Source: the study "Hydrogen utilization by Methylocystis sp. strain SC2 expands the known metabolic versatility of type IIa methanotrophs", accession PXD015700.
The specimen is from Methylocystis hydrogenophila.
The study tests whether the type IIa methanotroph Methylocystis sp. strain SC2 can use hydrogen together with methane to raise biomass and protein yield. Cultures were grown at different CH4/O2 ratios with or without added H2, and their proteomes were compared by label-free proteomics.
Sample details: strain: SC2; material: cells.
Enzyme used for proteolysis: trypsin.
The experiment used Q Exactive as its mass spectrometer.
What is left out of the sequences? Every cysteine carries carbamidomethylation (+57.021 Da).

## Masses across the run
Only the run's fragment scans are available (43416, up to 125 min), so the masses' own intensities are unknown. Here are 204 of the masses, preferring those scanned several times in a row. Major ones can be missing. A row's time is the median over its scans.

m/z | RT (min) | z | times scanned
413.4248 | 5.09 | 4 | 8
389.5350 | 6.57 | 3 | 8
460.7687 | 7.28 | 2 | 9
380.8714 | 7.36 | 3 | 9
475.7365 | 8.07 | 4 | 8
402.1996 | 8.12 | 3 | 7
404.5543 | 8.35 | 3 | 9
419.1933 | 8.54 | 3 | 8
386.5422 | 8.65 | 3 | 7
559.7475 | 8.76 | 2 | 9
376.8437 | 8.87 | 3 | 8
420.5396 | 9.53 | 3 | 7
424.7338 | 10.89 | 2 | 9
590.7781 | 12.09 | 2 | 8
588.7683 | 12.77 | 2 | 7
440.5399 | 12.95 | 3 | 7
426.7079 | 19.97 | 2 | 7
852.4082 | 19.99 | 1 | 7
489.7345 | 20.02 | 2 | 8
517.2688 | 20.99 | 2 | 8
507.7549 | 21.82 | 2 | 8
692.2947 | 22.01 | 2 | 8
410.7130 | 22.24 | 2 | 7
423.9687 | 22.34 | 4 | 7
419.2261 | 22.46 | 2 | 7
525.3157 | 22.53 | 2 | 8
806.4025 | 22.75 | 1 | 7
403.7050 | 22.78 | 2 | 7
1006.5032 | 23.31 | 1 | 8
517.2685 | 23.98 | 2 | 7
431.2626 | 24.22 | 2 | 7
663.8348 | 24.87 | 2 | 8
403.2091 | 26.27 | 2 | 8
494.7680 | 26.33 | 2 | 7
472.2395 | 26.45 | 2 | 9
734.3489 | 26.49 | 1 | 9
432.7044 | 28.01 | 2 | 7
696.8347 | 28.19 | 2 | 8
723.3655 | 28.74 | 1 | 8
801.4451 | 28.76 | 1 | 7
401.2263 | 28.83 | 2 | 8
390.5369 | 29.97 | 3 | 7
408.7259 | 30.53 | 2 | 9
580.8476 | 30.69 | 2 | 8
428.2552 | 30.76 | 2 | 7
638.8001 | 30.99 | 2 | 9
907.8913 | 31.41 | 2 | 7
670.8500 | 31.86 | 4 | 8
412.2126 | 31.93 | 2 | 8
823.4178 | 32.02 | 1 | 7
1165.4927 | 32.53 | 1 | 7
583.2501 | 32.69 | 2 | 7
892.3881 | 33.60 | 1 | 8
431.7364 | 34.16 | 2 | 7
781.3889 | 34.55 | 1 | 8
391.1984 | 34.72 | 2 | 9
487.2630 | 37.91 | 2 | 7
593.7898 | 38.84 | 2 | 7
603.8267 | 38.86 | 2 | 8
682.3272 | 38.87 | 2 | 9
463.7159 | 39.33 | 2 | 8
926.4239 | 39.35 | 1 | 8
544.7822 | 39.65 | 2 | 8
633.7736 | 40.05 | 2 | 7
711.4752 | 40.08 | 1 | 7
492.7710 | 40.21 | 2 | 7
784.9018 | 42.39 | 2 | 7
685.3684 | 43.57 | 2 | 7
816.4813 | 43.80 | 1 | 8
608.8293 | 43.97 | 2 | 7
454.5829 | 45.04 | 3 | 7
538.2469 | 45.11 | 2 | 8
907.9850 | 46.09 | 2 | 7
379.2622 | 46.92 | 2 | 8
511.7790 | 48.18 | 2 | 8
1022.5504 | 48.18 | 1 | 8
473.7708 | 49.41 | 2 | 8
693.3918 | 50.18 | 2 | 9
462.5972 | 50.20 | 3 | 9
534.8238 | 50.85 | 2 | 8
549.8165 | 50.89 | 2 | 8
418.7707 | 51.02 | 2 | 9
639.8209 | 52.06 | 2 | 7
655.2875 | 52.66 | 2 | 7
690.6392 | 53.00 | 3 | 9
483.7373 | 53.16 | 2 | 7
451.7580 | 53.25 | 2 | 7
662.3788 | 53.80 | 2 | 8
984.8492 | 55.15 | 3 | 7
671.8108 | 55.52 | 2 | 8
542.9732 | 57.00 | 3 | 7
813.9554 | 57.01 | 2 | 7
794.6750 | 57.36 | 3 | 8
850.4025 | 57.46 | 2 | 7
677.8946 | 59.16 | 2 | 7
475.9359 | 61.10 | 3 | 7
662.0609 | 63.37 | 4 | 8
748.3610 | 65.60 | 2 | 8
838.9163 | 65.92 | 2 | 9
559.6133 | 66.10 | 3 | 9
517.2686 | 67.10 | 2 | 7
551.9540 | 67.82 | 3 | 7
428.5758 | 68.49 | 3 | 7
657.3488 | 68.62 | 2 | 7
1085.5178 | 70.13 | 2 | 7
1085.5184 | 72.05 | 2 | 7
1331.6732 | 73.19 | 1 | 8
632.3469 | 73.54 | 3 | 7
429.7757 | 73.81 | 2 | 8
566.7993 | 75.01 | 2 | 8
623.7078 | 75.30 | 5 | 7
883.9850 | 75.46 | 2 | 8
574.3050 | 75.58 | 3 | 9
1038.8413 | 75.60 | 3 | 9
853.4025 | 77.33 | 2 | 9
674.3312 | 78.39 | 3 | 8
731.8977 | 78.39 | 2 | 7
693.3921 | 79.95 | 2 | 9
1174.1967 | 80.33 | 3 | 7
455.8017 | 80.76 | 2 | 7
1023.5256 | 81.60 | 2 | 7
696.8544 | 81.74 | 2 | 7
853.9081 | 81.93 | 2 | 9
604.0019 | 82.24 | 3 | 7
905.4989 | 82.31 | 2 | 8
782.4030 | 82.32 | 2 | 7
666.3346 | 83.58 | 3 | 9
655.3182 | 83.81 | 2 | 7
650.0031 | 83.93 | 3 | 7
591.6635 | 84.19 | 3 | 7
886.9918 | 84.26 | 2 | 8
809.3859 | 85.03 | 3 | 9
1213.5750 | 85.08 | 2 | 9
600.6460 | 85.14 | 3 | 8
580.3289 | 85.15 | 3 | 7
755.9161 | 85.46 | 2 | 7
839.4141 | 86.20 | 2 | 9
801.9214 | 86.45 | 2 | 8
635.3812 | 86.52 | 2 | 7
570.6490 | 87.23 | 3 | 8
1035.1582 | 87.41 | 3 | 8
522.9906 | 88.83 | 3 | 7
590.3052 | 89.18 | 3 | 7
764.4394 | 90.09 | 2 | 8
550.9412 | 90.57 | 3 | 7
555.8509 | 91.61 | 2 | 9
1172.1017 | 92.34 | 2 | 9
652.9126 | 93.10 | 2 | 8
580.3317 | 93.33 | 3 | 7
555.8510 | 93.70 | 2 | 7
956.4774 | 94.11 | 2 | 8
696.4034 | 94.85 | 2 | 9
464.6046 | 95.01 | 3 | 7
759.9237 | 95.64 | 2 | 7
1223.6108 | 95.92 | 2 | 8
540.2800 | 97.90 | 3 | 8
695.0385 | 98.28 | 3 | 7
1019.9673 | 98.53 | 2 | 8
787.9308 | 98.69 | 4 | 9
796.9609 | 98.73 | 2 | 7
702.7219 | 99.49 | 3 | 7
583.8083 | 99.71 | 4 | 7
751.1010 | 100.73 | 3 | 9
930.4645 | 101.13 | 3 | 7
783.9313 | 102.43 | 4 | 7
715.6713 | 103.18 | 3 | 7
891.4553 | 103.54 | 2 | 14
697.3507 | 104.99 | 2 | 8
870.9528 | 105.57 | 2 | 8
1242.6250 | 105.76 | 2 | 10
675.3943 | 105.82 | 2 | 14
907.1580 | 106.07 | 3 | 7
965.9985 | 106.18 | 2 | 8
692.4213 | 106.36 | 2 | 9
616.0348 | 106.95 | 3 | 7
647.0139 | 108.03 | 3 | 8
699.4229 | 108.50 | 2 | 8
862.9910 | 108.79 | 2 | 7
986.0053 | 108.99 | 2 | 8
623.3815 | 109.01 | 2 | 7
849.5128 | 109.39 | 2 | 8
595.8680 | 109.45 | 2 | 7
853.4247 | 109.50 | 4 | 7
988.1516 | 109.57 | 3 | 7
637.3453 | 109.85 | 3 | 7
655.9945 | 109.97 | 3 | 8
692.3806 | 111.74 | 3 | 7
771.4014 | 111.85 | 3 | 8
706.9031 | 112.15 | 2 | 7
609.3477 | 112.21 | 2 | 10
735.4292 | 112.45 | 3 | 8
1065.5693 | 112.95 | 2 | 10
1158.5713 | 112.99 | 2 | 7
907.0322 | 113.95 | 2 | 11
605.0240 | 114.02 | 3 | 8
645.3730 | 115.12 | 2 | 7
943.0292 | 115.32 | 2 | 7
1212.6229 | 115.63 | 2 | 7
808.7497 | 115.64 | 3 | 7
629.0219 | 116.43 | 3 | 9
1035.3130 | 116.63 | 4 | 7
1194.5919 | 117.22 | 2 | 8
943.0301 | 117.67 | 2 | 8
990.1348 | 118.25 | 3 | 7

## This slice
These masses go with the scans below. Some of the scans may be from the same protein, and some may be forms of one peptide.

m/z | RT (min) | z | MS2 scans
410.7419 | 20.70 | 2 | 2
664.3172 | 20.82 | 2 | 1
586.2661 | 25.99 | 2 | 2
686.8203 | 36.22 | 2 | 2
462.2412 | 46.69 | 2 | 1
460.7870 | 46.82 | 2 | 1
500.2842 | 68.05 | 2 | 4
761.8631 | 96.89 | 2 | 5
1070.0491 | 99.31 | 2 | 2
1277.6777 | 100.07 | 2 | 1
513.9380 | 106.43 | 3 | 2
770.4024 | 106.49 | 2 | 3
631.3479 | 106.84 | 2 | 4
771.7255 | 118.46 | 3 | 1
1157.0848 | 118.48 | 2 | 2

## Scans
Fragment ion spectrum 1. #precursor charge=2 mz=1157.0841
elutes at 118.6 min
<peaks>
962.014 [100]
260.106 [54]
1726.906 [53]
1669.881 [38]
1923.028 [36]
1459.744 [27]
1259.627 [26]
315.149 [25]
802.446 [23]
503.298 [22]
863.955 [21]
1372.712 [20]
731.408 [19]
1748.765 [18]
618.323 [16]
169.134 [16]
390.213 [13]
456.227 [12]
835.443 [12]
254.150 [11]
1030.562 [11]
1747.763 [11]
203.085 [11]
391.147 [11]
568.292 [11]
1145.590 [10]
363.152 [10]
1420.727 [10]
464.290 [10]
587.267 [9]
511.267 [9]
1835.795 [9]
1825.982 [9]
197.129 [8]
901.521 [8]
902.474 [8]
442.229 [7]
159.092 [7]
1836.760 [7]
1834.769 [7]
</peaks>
ID: MAGMPVGPLSLNDEVALDLGWK, probability 0.99
Source protein: 3-hydroxyacyl-CoA dehydrogenase (F7D13_13285, A0ABX6EJJ7, Methylocystis rosea)
Peak annotations:
  159.092 immonium W
  169.134 internal PV-28
  197.129 internal PV
  203.085 b2
  254.150 internal PVG
  260.106 b3
  363.152 a4
  390.213 y3
  391.147 b4
  464.290 internal PVGPL
  503.298 y4
  587.267 b6
  618.323 y5
  731.408 y6
  802.446 y7
  835.443 y15^2
  863.955 y16^2
  901.521 y8
  962.014 y18^2
  1030.562 y9
  1145.590 y10
  1259.627 y11
  1372.712 y12
  1459.744 y13
  1669.881 y15
  1726.906 y16
  1825.982 y17
  1923.028 y18

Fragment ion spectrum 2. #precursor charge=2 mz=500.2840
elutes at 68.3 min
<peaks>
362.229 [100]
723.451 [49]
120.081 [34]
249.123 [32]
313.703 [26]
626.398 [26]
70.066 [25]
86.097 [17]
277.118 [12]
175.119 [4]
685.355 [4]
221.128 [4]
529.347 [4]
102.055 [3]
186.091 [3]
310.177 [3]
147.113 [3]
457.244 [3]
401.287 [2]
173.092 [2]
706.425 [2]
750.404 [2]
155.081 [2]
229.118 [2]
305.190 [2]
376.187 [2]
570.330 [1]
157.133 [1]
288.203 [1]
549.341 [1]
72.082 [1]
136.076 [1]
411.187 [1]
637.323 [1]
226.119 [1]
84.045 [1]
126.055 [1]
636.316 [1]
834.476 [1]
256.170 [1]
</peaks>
ID: FEPPQLLR, probability 0.99
Source protein: 3-hydroxyacyl-CoA dehydrogenase (F7D13_13285, A0ABX6EJJ7, Methylocystis rosea)
Peak annotations:
  70.066 immonium P
  84.045 immonium E-18
  86.097 immonium L/I
  102.055 immonium E
  120.081 immonium F
  175.119 y1
  226.119 internal PQ
  249.123 a2
  277.118 b2
  288.203 y2
  305.190 y5-17^2
  313.703 y5^2
  362.229 y6^2
  401.287 y3
  529.347 y4
  549.341 internal PPQLL
  626.398 y5
  706.425 y6-17
  723.451 y6
  834.476 y7-18

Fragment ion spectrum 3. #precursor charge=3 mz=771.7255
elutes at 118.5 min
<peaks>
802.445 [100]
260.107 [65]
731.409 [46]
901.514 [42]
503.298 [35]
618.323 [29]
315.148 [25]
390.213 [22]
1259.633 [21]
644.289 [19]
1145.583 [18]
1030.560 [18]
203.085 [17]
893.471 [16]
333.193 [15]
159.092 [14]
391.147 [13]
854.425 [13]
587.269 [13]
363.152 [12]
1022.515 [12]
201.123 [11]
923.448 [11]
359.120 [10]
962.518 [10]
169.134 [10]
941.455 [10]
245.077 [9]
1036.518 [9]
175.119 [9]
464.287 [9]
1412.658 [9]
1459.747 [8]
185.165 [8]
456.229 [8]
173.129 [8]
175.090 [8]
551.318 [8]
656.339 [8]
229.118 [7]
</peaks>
Same neutral mass as scan 1, at another charge and at about the same time. Recurring here: scan 1's y5, y6, y7, y8, y9, y10, y11 and y13.
ID: MAGMPVGPLSLNDEVALDLGWK, probability 0.99
Source protein: 3-hydroxyacyl-CoA dehydrogenase (F7D13_13285, A0ABX6EJJ7, Methylocystis rosea)
Peak annotations:
  159.092 immonium W
  173.129 internal LS-28
  175.090 a2
  201.123 internal LS
  203.085 b2
  229.118 internal EV
  245.077 internal DE
  260.107 b3
  333.193 y2
  359.120 internal NDE
  363.152 a4
  390.213 y3
  391.147 b4
  464.287 internal PVGPL
  503.298 y4
  551.318 internal PVGPLS
  587.269 b6
  618.323 y5
  644.289 b7
  731.409 y6
  802.445 y7
  854.425 b9
  901.514 y8
  923.448 b10-18
  941.455 b10
  1030.560 y9
  1145.583 y10
  1259.633 y11
  1412.658 b14
  1459.747 y13

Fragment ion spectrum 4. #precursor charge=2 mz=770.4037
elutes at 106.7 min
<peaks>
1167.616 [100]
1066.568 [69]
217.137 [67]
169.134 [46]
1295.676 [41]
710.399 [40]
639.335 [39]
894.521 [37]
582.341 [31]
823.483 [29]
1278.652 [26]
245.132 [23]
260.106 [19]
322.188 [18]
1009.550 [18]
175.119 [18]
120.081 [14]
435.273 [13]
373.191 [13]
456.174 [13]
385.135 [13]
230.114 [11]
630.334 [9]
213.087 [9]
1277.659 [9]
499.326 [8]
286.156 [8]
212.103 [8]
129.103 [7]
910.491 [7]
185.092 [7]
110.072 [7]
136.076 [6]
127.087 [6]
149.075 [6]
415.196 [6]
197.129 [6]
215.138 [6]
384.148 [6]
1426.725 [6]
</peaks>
ID: IMQTGDALQFLFR, probability 0.99
Source protein: 3-hydroxyacyl-CoA dehydrogenase (F7D13_13285, A0ABX6EJJ7, Methylocystis rosea)
Peak annotations:
  120.081 immonium F
  175.119 y1
  212.103 internal QT-18
  217.137 a2
  230.114 internal QT
  245.132 b2
  260.106 internal MQ
  322.188 y2
  373.191 b3
  435.273 y3
  582.341 y4
  639.335 y11-18^2
  710.399 y5
  823.483 y6
  894.521 y7
  1009.550 y8
  1066.568 y9
  1167.616 y10
  1277.659 y11-18
  1278.652 y11-17
  1295.676 y11
  1426.725 y12

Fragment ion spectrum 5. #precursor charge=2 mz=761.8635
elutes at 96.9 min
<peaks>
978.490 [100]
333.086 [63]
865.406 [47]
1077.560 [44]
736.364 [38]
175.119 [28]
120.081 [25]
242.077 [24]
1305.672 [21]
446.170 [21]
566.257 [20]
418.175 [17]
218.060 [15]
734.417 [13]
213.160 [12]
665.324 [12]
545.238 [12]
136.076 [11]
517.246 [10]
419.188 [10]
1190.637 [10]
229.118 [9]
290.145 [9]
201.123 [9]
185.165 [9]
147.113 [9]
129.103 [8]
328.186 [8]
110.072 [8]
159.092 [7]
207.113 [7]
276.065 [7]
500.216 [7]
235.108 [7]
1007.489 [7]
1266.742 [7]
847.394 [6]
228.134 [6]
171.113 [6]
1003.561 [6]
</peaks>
ID: GCDLVLEAVFEDR, probability 0.99
Source protein: 3-hydroxyacyl-CoA dehydrogenase (F7D13_13285, A0ABX6EJJ7, Methylocystis rosea)
Peak annotations:
  120.081 immonium F
  171.113 internal AV
  175.119 y1
  185.165 internal LV-28
  201.123 internal DL-28
  213.160 internal LV
  218.060 b2
  229.118 internal DL
  276.065 internal CD
  290.145 y2
  328.186 internal DLV
  333.086 b3
  418.175 a4
  419.188 y3
  446.170 b4
  517.246 a5
  545.238 b5
  566.257 y4
  665.324 y5
  736.364 y6
  847.394 y7-18
  865.406 y7
  978.490 y8
  1077.560 y9
  1190.637 y10
  1305.672 y11

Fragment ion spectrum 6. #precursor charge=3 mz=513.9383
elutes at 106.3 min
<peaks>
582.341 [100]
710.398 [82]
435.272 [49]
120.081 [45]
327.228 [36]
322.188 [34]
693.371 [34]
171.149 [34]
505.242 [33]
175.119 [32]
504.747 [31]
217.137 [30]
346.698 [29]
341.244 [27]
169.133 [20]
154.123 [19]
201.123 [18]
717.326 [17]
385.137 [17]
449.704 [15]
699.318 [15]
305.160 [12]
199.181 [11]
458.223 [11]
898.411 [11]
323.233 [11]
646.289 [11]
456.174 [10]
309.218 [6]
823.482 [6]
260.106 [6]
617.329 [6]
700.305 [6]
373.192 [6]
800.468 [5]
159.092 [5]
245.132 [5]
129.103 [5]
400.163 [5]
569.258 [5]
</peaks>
The same neutral mass as scan 4, at another charge and at about the same time. Shared peaks include scan 4's b2, b3, y1, y2, y3, y4, y5 and y6.
ID: IMQTGDALQFLFR, probability 0.99
Source protein: 3-hydroxyacyl-CoA dehydrogenase (F7D13_13285, A0ABX6EJJ7, Methylocystis rosea)
Peak annotations:
  120.081 immonium F
  175.119 y1
  217.137 a2
  245.132 b2
  260.106 internal MQ
  305.160 y2-17
  322.188 y2
  373.192 b3
  435.272 y3
  582.341 y4
  646.289 b6
  693.371 y5-17
  699.318 b7-18
  710.398 y5
  717.326 b7
  823.482 y6

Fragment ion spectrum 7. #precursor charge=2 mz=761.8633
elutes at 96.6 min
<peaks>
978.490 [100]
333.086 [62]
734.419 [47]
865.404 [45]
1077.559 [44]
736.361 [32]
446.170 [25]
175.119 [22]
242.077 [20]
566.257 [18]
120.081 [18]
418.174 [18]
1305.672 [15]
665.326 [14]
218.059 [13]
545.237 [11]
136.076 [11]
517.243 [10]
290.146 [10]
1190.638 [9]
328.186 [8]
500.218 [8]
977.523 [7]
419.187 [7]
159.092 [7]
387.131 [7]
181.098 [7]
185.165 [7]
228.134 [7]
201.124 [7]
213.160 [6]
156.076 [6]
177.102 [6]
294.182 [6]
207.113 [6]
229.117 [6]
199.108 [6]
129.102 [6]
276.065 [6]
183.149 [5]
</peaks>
The same precursor as scan 5 and at about the same time. Recurring here: scan 5's y4, y5, y6, y7, y8, y9, y10 and y11.
ID: GCDLVLEAVFEDR, probability 0.99
Source protein: 3-hydroxyacyl-CoA dehydrogenase (F7D13_13285, A0ABX6EJJ7, Methylocystis rosea)
Peak annotations:
  120.081 immonium F
  175.119 y1
  185.165 internal LV-28
  201.124 internal DL-28
  213.160 internal LV
  218.059 b2
  229.117 internal DL
  276.065 internal CD
  290.146 y2
  328.186 internal DLV
  333.086 b3
  418.174 a4
  419.187 y3
  446.170 b4
  517.243 a5
  545.237 b5
  566.257 y4
  665.326 y5
  736.361 y6
  865.404 y7
  978.490 y8
  1077.559 y9
  1190.638 y10
  1305.672 y11

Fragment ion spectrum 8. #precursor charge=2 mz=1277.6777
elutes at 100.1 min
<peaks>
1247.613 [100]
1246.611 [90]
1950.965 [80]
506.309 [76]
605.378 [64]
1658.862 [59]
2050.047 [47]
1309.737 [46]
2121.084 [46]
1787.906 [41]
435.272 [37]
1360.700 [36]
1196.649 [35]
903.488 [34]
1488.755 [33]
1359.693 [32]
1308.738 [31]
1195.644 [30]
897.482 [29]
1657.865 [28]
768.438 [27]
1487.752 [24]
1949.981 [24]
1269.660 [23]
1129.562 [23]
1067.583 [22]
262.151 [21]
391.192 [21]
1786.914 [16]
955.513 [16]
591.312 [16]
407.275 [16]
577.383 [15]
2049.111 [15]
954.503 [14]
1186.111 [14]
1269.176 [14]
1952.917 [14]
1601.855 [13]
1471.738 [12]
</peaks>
ID: AILHAVYEGLQLPMDQALTVESR, probability 0.90
Source protein: 3-hydroxyacyl-CoA dehydrogenase (F7D13_13285, A0ABX6EJJ7, Methylocystis rosea)
Peak annotations:
  262.151 y2
  391.192 y3
  407.275 a4
  435.272 b4
  506.309 b5
  577.383 a6
  591.312 y5
  605.378 b6
  768.438 b7
  897.482 b8
  903.488 y8
  954.503 b9
  955.513 b9 isotope
  1067.583 b10
  1195.644 b11
  1196.649 b11 isotope
  1246.611 y11
  1247.613 y11 isotope
  1308.738 b12
  1309.737 b12 isotope
  1359.693 y12
  1360.700 y12 isotope
  1487.752 y13
  1488.755 y13 isotope
  1657.865 y15
  1786.914 y16
  1949.981 y17

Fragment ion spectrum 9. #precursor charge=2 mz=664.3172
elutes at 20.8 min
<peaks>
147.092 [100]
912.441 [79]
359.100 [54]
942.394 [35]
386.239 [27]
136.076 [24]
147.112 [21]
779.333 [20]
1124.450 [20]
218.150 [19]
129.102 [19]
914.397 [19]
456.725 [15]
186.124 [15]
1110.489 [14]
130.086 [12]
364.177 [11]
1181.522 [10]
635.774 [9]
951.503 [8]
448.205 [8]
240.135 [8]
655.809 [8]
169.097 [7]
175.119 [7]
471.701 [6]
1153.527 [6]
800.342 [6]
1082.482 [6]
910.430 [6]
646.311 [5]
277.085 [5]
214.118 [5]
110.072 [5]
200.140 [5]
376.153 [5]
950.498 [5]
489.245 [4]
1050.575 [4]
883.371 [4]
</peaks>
ID: RETYDNYPAAK, probability 0.90
Source protein: 3-hydroxyacyl-CoA dehydrogenase (F7D13_13285, A0ABX6EJJ7, Methylocystis rosea)
Peak annotations:
  129.102 y1-18
  130.086 y1-17
  136.076 immonium Y
  147.112 y1
  200.140 y2-18
  218.150 y2
  240.135 internal PAA
  386.239 y4
  471.701 b7^2
  655.809 parent-17^2
  779.333 b6
  914.397 a7
  942.394 b7
  1110.489 b9
  1153.527 a10
  1181.522 b10

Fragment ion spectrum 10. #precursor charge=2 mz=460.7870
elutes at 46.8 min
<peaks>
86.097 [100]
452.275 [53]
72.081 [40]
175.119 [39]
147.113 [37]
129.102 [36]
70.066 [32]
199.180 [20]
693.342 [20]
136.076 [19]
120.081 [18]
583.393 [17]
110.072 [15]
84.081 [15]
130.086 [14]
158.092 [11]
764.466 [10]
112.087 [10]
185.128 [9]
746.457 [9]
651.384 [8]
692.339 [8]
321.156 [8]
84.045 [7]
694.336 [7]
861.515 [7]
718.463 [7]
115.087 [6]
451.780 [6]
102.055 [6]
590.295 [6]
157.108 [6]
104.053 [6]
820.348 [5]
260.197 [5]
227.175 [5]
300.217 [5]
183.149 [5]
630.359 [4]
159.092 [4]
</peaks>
ID: RLSLLYR, probability 0.95
Source protein: 3-hydroxyacyl-CoA dehydrogenase (F7D13_13285, A0ABX6EJJ7, Methylocystis rosea)
Peak annotations:
  86.097 immonium L/I
  112.087 immonium R-17
  136.076 immonium Y
  157.108 y1-18
  158.092 y1-17
  175.119 y1
  199.180 internal LL-28
  227.175 internal LL
  321.156 y2-17
  451.780 parent-18^2
  452.275 parent-17^2
  583.393 b5
  651.384 y5
  718.463 a6
  746.457 b6
  764.466 y6

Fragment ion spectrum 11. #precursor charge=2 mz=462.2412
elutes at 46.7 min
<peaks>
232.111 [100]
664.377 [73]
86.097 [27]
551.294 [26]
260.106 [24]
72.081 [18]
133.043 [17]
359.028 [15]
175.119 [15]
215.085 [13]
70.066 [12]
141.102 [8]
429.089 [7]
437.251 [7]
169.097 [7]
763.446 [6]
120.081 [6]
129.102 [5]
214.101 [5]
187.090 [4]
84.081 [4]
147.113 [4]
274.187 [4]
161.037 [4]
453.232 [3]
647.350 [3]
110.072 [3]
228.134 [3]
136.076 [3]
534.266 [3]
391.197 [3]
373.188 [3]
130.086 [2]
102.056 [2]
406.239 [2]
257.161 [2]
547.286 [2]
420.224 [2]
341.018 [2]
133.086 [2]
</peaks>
ID: CVLNYVR, probability 0.99
Source protein: 3-hydroxyacyl-CoA dehydrogenase (F7D13_13285, A0ABX6EJJ7, Methylocystis rosea)
Peak annotations:
  72.081 immonium V
  86.097 immonium L/I
  133.043 a1
  136.076 immonium Y
  175.119 y1
  228.134 internal LN
  232.111 a2
  257.161 y2-17
  260.106 b2
  274.187 y2
  373.188 b3
  391.197 internal LNY
  420.224 y3-17
  437.251 y3
  453.232 parent-18^2
  534.266 y4-17
  551.294 y4
  647.350 y5-17
  664.377 y5
  763.446 y6

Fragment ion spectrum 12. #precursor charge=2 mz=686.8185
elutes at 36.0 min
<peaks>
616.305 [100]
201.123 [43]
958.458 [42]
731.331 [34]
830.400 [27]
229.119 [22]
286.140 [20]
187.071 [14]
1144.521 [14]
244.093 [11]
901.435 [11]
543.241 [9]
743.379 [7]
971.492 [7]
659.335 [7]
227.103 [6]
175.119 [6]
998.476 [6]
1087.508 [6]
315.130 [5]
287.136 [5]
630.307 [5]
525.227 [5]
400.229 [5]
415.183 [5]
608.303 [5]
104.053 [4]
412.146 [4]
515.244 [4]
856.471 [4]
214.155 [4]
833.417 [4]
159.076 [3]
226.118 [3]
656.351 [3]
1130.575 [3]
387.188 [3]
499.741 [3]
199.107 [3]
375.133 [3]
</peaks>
ID: DLGEGSVDPAQER, probability 0.90
Source protein: 3-hydroxyacyl-CoA dehydrogenase (F7D13_13285, A0ABX6EJJ7, Methylocystis rosea)
Peak annotations:
  175.119 y1
  201.123 a2
  229.119 b2
  244.093 internal GEG
  286.140 b3
  287.136 y2-17
  387.188 a4
  415.183 b4
  901.435 y8
  958.458 y9
  1087.508 y10
  1144.521 y11

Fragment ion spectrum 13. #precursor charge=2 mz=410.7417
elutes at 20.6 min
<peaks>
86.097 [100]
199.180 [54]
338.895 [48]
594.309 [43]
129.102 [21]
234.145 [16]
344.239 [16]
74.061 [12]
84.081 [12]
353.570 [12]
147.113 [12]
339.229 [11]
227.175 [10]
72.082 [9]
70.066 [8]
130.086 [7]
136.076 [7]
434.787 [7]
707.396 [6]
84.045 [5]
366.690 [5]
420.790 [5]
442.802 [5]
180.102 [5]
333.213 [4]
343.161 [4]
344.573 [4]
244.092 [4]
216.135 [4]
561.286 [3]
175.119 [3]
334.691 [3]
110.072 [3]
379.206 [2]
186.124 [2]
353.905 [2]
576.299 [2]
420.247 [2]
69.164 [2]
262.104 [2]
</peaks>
ID: LISSSVSK, probability 0.99
Source protein: 3-hydroxyacyl-CoA dehydrogenase (F7D13_13285, A0ABX6EJJ7, Methylocystis rosea)
Peak annotations:
  72.082 immonium V
  84.081 immonium K-17
  86.097 immonium L/I
  129.102 y1-18
  130.086 y1-17
  147.113 y1
  199.180 a2
  216.135 y2-18
  227.175 b2
  234.145 y2
  244.092 internal SSS-18
  262.104 internal SSS
  333.213 y3
  420.247 y4
  576.299 y6-18
  594.309 y6
  707.396 y7

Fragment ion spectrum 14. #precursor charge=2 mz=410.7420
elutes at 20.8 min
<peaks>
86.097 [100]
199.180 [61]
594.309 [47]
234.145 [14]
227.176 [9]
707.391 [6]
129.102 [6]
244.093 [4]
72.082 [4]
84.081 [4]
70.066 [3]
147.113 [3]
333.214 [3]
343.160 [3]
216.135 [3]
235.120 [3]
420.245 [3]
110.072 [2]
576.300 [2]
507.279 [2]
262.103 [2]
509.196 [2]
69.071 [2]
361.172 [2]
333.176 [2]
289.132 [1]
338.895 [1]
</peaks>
Same precursor as scan 13 and at about the same time. The peaks in common include that scan's b2, y1, y2, y3, y4, y6 and y7.
ID: LISSSVSK, probability 0.99
Source protein: 3-hydroxyacyl-CoA dehydrogenase (F7D13_13285, A0ABX6EJJ7, Methylocystis rosea)
Peak annotations:
  72.082 immonium V
  84.081 immonium K-17
  86.097 immonium L/I
  129.102 y1-18
  147.113 y1
  199.180 a2
  216.135 y2-18
  227.176 b2
  234.145 y2
  244.093 internal SSS-18
  262.103 internal SSS
  333.214 y3
  361.172 internal SSSV
  420.245 y4
  507.279 y5
  576.300 y6-18
  594.309 y6
  707.391 y7

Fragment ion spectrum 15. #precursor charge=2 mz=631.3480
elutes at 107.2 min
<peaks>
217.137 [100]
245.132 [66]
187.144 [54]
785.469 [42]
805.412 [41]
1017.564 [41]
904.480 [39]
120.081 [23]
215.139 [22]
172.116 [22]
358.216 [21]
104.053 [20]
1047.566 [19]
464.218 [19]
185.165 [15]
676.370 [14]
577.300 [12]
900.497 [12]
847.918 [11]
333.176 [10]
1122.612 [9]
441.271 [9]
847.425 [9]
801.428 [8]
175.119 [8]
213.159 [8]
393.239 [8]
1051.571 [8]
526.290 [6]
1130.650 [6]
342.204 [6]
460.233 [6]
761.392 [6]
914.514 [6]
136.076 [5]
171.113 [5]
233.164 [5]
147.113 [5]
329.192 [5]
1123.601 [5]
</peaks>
ID: MLLVEVIMGEK, probability 0.99
Source protein: 3-hydroxyacyl-CoA dehydrogenase (F7D13_13285, A0ABX6EJJ7, Methylocystis rosea)
Peak annotations:
  104.053 immonium M
  147.113 y1
  185.165 internal LV-28
  213.159 internal LV
  217.137 a2
  245.132 b2
  333.176 y3
  342.204 internal LVE
  358.216 b3
  441.271 internal LVEV
  464.218 y4
  577.300 y5
  676.370 y6
  805.412 y7
  904.480 y8
  1017.564 y9
  1130.650 y10

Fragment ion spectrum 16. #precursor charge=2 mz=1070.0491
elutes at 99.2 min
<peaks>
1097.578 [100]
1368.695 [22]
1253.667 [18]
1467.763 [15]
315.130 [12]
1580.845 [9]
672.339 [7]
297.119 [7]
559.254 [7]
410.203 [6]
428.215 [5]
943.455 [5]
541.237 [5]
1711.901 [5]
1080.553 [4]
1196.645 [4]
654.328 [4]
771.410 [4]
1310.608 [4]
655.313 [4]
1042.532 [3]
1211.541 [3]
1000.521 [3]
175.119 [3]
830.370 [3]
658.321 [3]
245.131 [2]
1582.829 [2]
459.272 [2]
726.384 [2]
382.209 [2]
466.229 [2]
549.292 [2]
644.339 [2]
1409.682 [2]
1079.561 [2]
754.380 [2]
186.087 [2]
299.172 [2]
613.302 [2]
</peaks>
ID: EGQIMLVDGVPPAMIENVAR, probability 0.98
Source protein: 3-hydroxyacyl-CoA dehydrogenase (F7D13_13285, A0ABX6EJJ7, Methylocystis rosea)
Peak annotations:
  175.119 y1
  186.087 internal GQ
  245.131 internal IM
  297.119 b3-18
  299.172 internal GQI
  315.130 b3
  410.203 b4-18
  428.215 b4
  459.272 y4
  549.292 y10^2
  559.254 b5
  644.339 a6
  654.328 b6-18
  655.313 b6-17
  672.339 b6
  754.380 b7-17
  771.410 b7
  943.455 b9
  1000.521 y9
  1042.532 b10
  1079.561 y10-18
  1080.553 y10-17
  1097.578 y10
  1196.645 y11
  1253.667 y12
  1368.695 y13
  1467.763 y14
  1580.845 y15
  1711.901 y16

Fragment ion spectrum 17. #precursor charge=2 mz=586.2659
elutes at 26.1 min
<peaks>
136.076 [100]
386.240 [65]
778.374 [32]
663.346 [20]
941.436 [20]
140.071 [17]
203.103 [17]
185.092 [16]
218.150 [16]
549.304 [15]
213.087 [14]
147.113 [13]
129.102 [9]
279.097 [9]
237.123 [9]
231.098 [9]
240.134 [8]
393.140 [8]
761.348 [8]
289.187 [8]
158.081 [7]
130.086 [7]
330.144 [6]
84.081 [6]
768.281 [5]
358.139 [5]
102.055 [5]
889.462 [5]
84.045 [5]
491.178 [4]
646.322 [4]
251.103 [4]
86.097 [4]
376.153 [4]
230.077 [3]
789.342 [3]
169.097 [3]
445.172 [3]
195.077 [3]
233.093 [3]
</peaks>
Against scan 9, this peptide measures about 156.10 Da lighter. The peaks in common include that scan's y1, y2 and y4.
ID: ETYDNYPAAK, probability 0.99
Source protein: 3-hydroxyacyl-CoA dehydrogenase (F7D13_13285, A0ABX6EJJ7, Methylocystis rosea)
Peak annotations:
  84.045 immonium E-18
  84.081 immonium K-17
  102.055 a1
  129.102 y1-18
  130.086 y1-17
  136.076 immonium Y
  147.113 y1
  169.097 internal PA
  203.103 a2
  213.087 b2-18
  218.150 y2
  230.077 internal DN
  231.098 b2
  240.134 internal PAA
  251.103 internal YD-28
  279.097 internal YD
  289.187 y3
  376.153 b3-18
  386.240 y4
  393.140 internal YDN
  491.178 b4-18
  549.304 y5
  646.322 y6-17
  663.346 y6
  761.348 y7-17
  768.281 b6-18
  778.374 y7
  941.436 y8

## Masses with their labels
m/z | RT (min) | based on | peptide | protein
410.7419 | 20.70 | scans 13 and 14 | LISSSVSK | 3-hydroxyacyl-CoA dehydrogenase (A0ABX6EJJ7)
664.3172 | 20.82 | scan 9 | RETYDNYPAAK | 3-hydroxyacyl-CoA dehydrogenase (A0ABX6EJJ7)
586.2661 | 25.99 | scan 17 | ETYDNYPAAK | 3-hydroxyacyl-CoA dehydrogenase (A0ABX6EJJ7)
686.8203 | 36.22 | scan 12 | DLGEGSVDPAQER | 3-hydroxyacyl-CoA dehydrogenase (A0ABX6EJJ7)
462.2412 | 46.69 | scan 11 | CVLNYVR | 3-hydroxyacyl-CoA dehydrogenase (A0ABX6EJJ7)
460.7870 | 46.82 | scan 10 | RLSLLYR | 3-hydroxyacyl-CoA dehydrogenase (A0ABX6EJJ7)
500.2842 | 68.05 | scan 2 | FEPPQLLR | 3-hydroxyacyl-CoA dehydrogenase (A0ABX6EJJ7)
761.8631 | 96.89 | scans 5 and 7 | GCDLVLEAVFEDR | 3-hydroxyacyl-CoA dehydrogenase (A0ABX6EJJ7)
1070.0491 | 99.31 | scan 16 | EGQIMLVDGVPPAMIENVAR | 3-hydroxyacyl-CoA dehydrogenase (A0ABX6EJJ7)
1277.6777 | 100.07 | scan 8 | AILHAVYEGLQLPMDQALTVESR | 3-hydroxyacyl-CoA dehydrogenase (A0ABX6EJJ7)
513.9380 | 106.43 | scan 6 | IMQTGDALQFLFR | 3-hydroxyacyl-CoA dehydrogenase (A0ABX6EJJ7)
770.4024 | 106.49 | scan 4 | IMQTGDALQFLFR | 3-hydroxyacyl-CoA dehydrogenase (A0ABX6EJJ7)
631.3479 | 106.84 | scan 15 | MLLVEVIMGEK | 3-hydroxyacyl-CoA dehydrogenase (A0ABX6EJJ7)
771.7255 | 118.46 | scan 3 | MAGMPVGPLSLNDEVALDLGWK | 3-hydroxyacyl-CoA dehydrogenase (A0ABX6EJJ7)
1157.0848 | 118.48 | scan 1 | MAGMPVGPLSLNDEVALDLGWK | 3-hydroxyacyl-CoA dehydrogenase (A0ABX6EJJ7)

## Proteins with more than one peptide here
- Scans 1, 2, 3, 4, 5, 6, 7, 8, 9, 10, 11, 12, 13, 14, 15, 16 and 17: 13 peptides of 3-hydroxyacyl-CoA dehydrogenase (F7D13_13285, A0ABX6EJJ7, Methylocystis rosea). These scans cover residues 101-107, 170-182, 254-287, 373-380, 406-418, 472-482, 516-564, 572-584 and 708-715 of its 735 residues.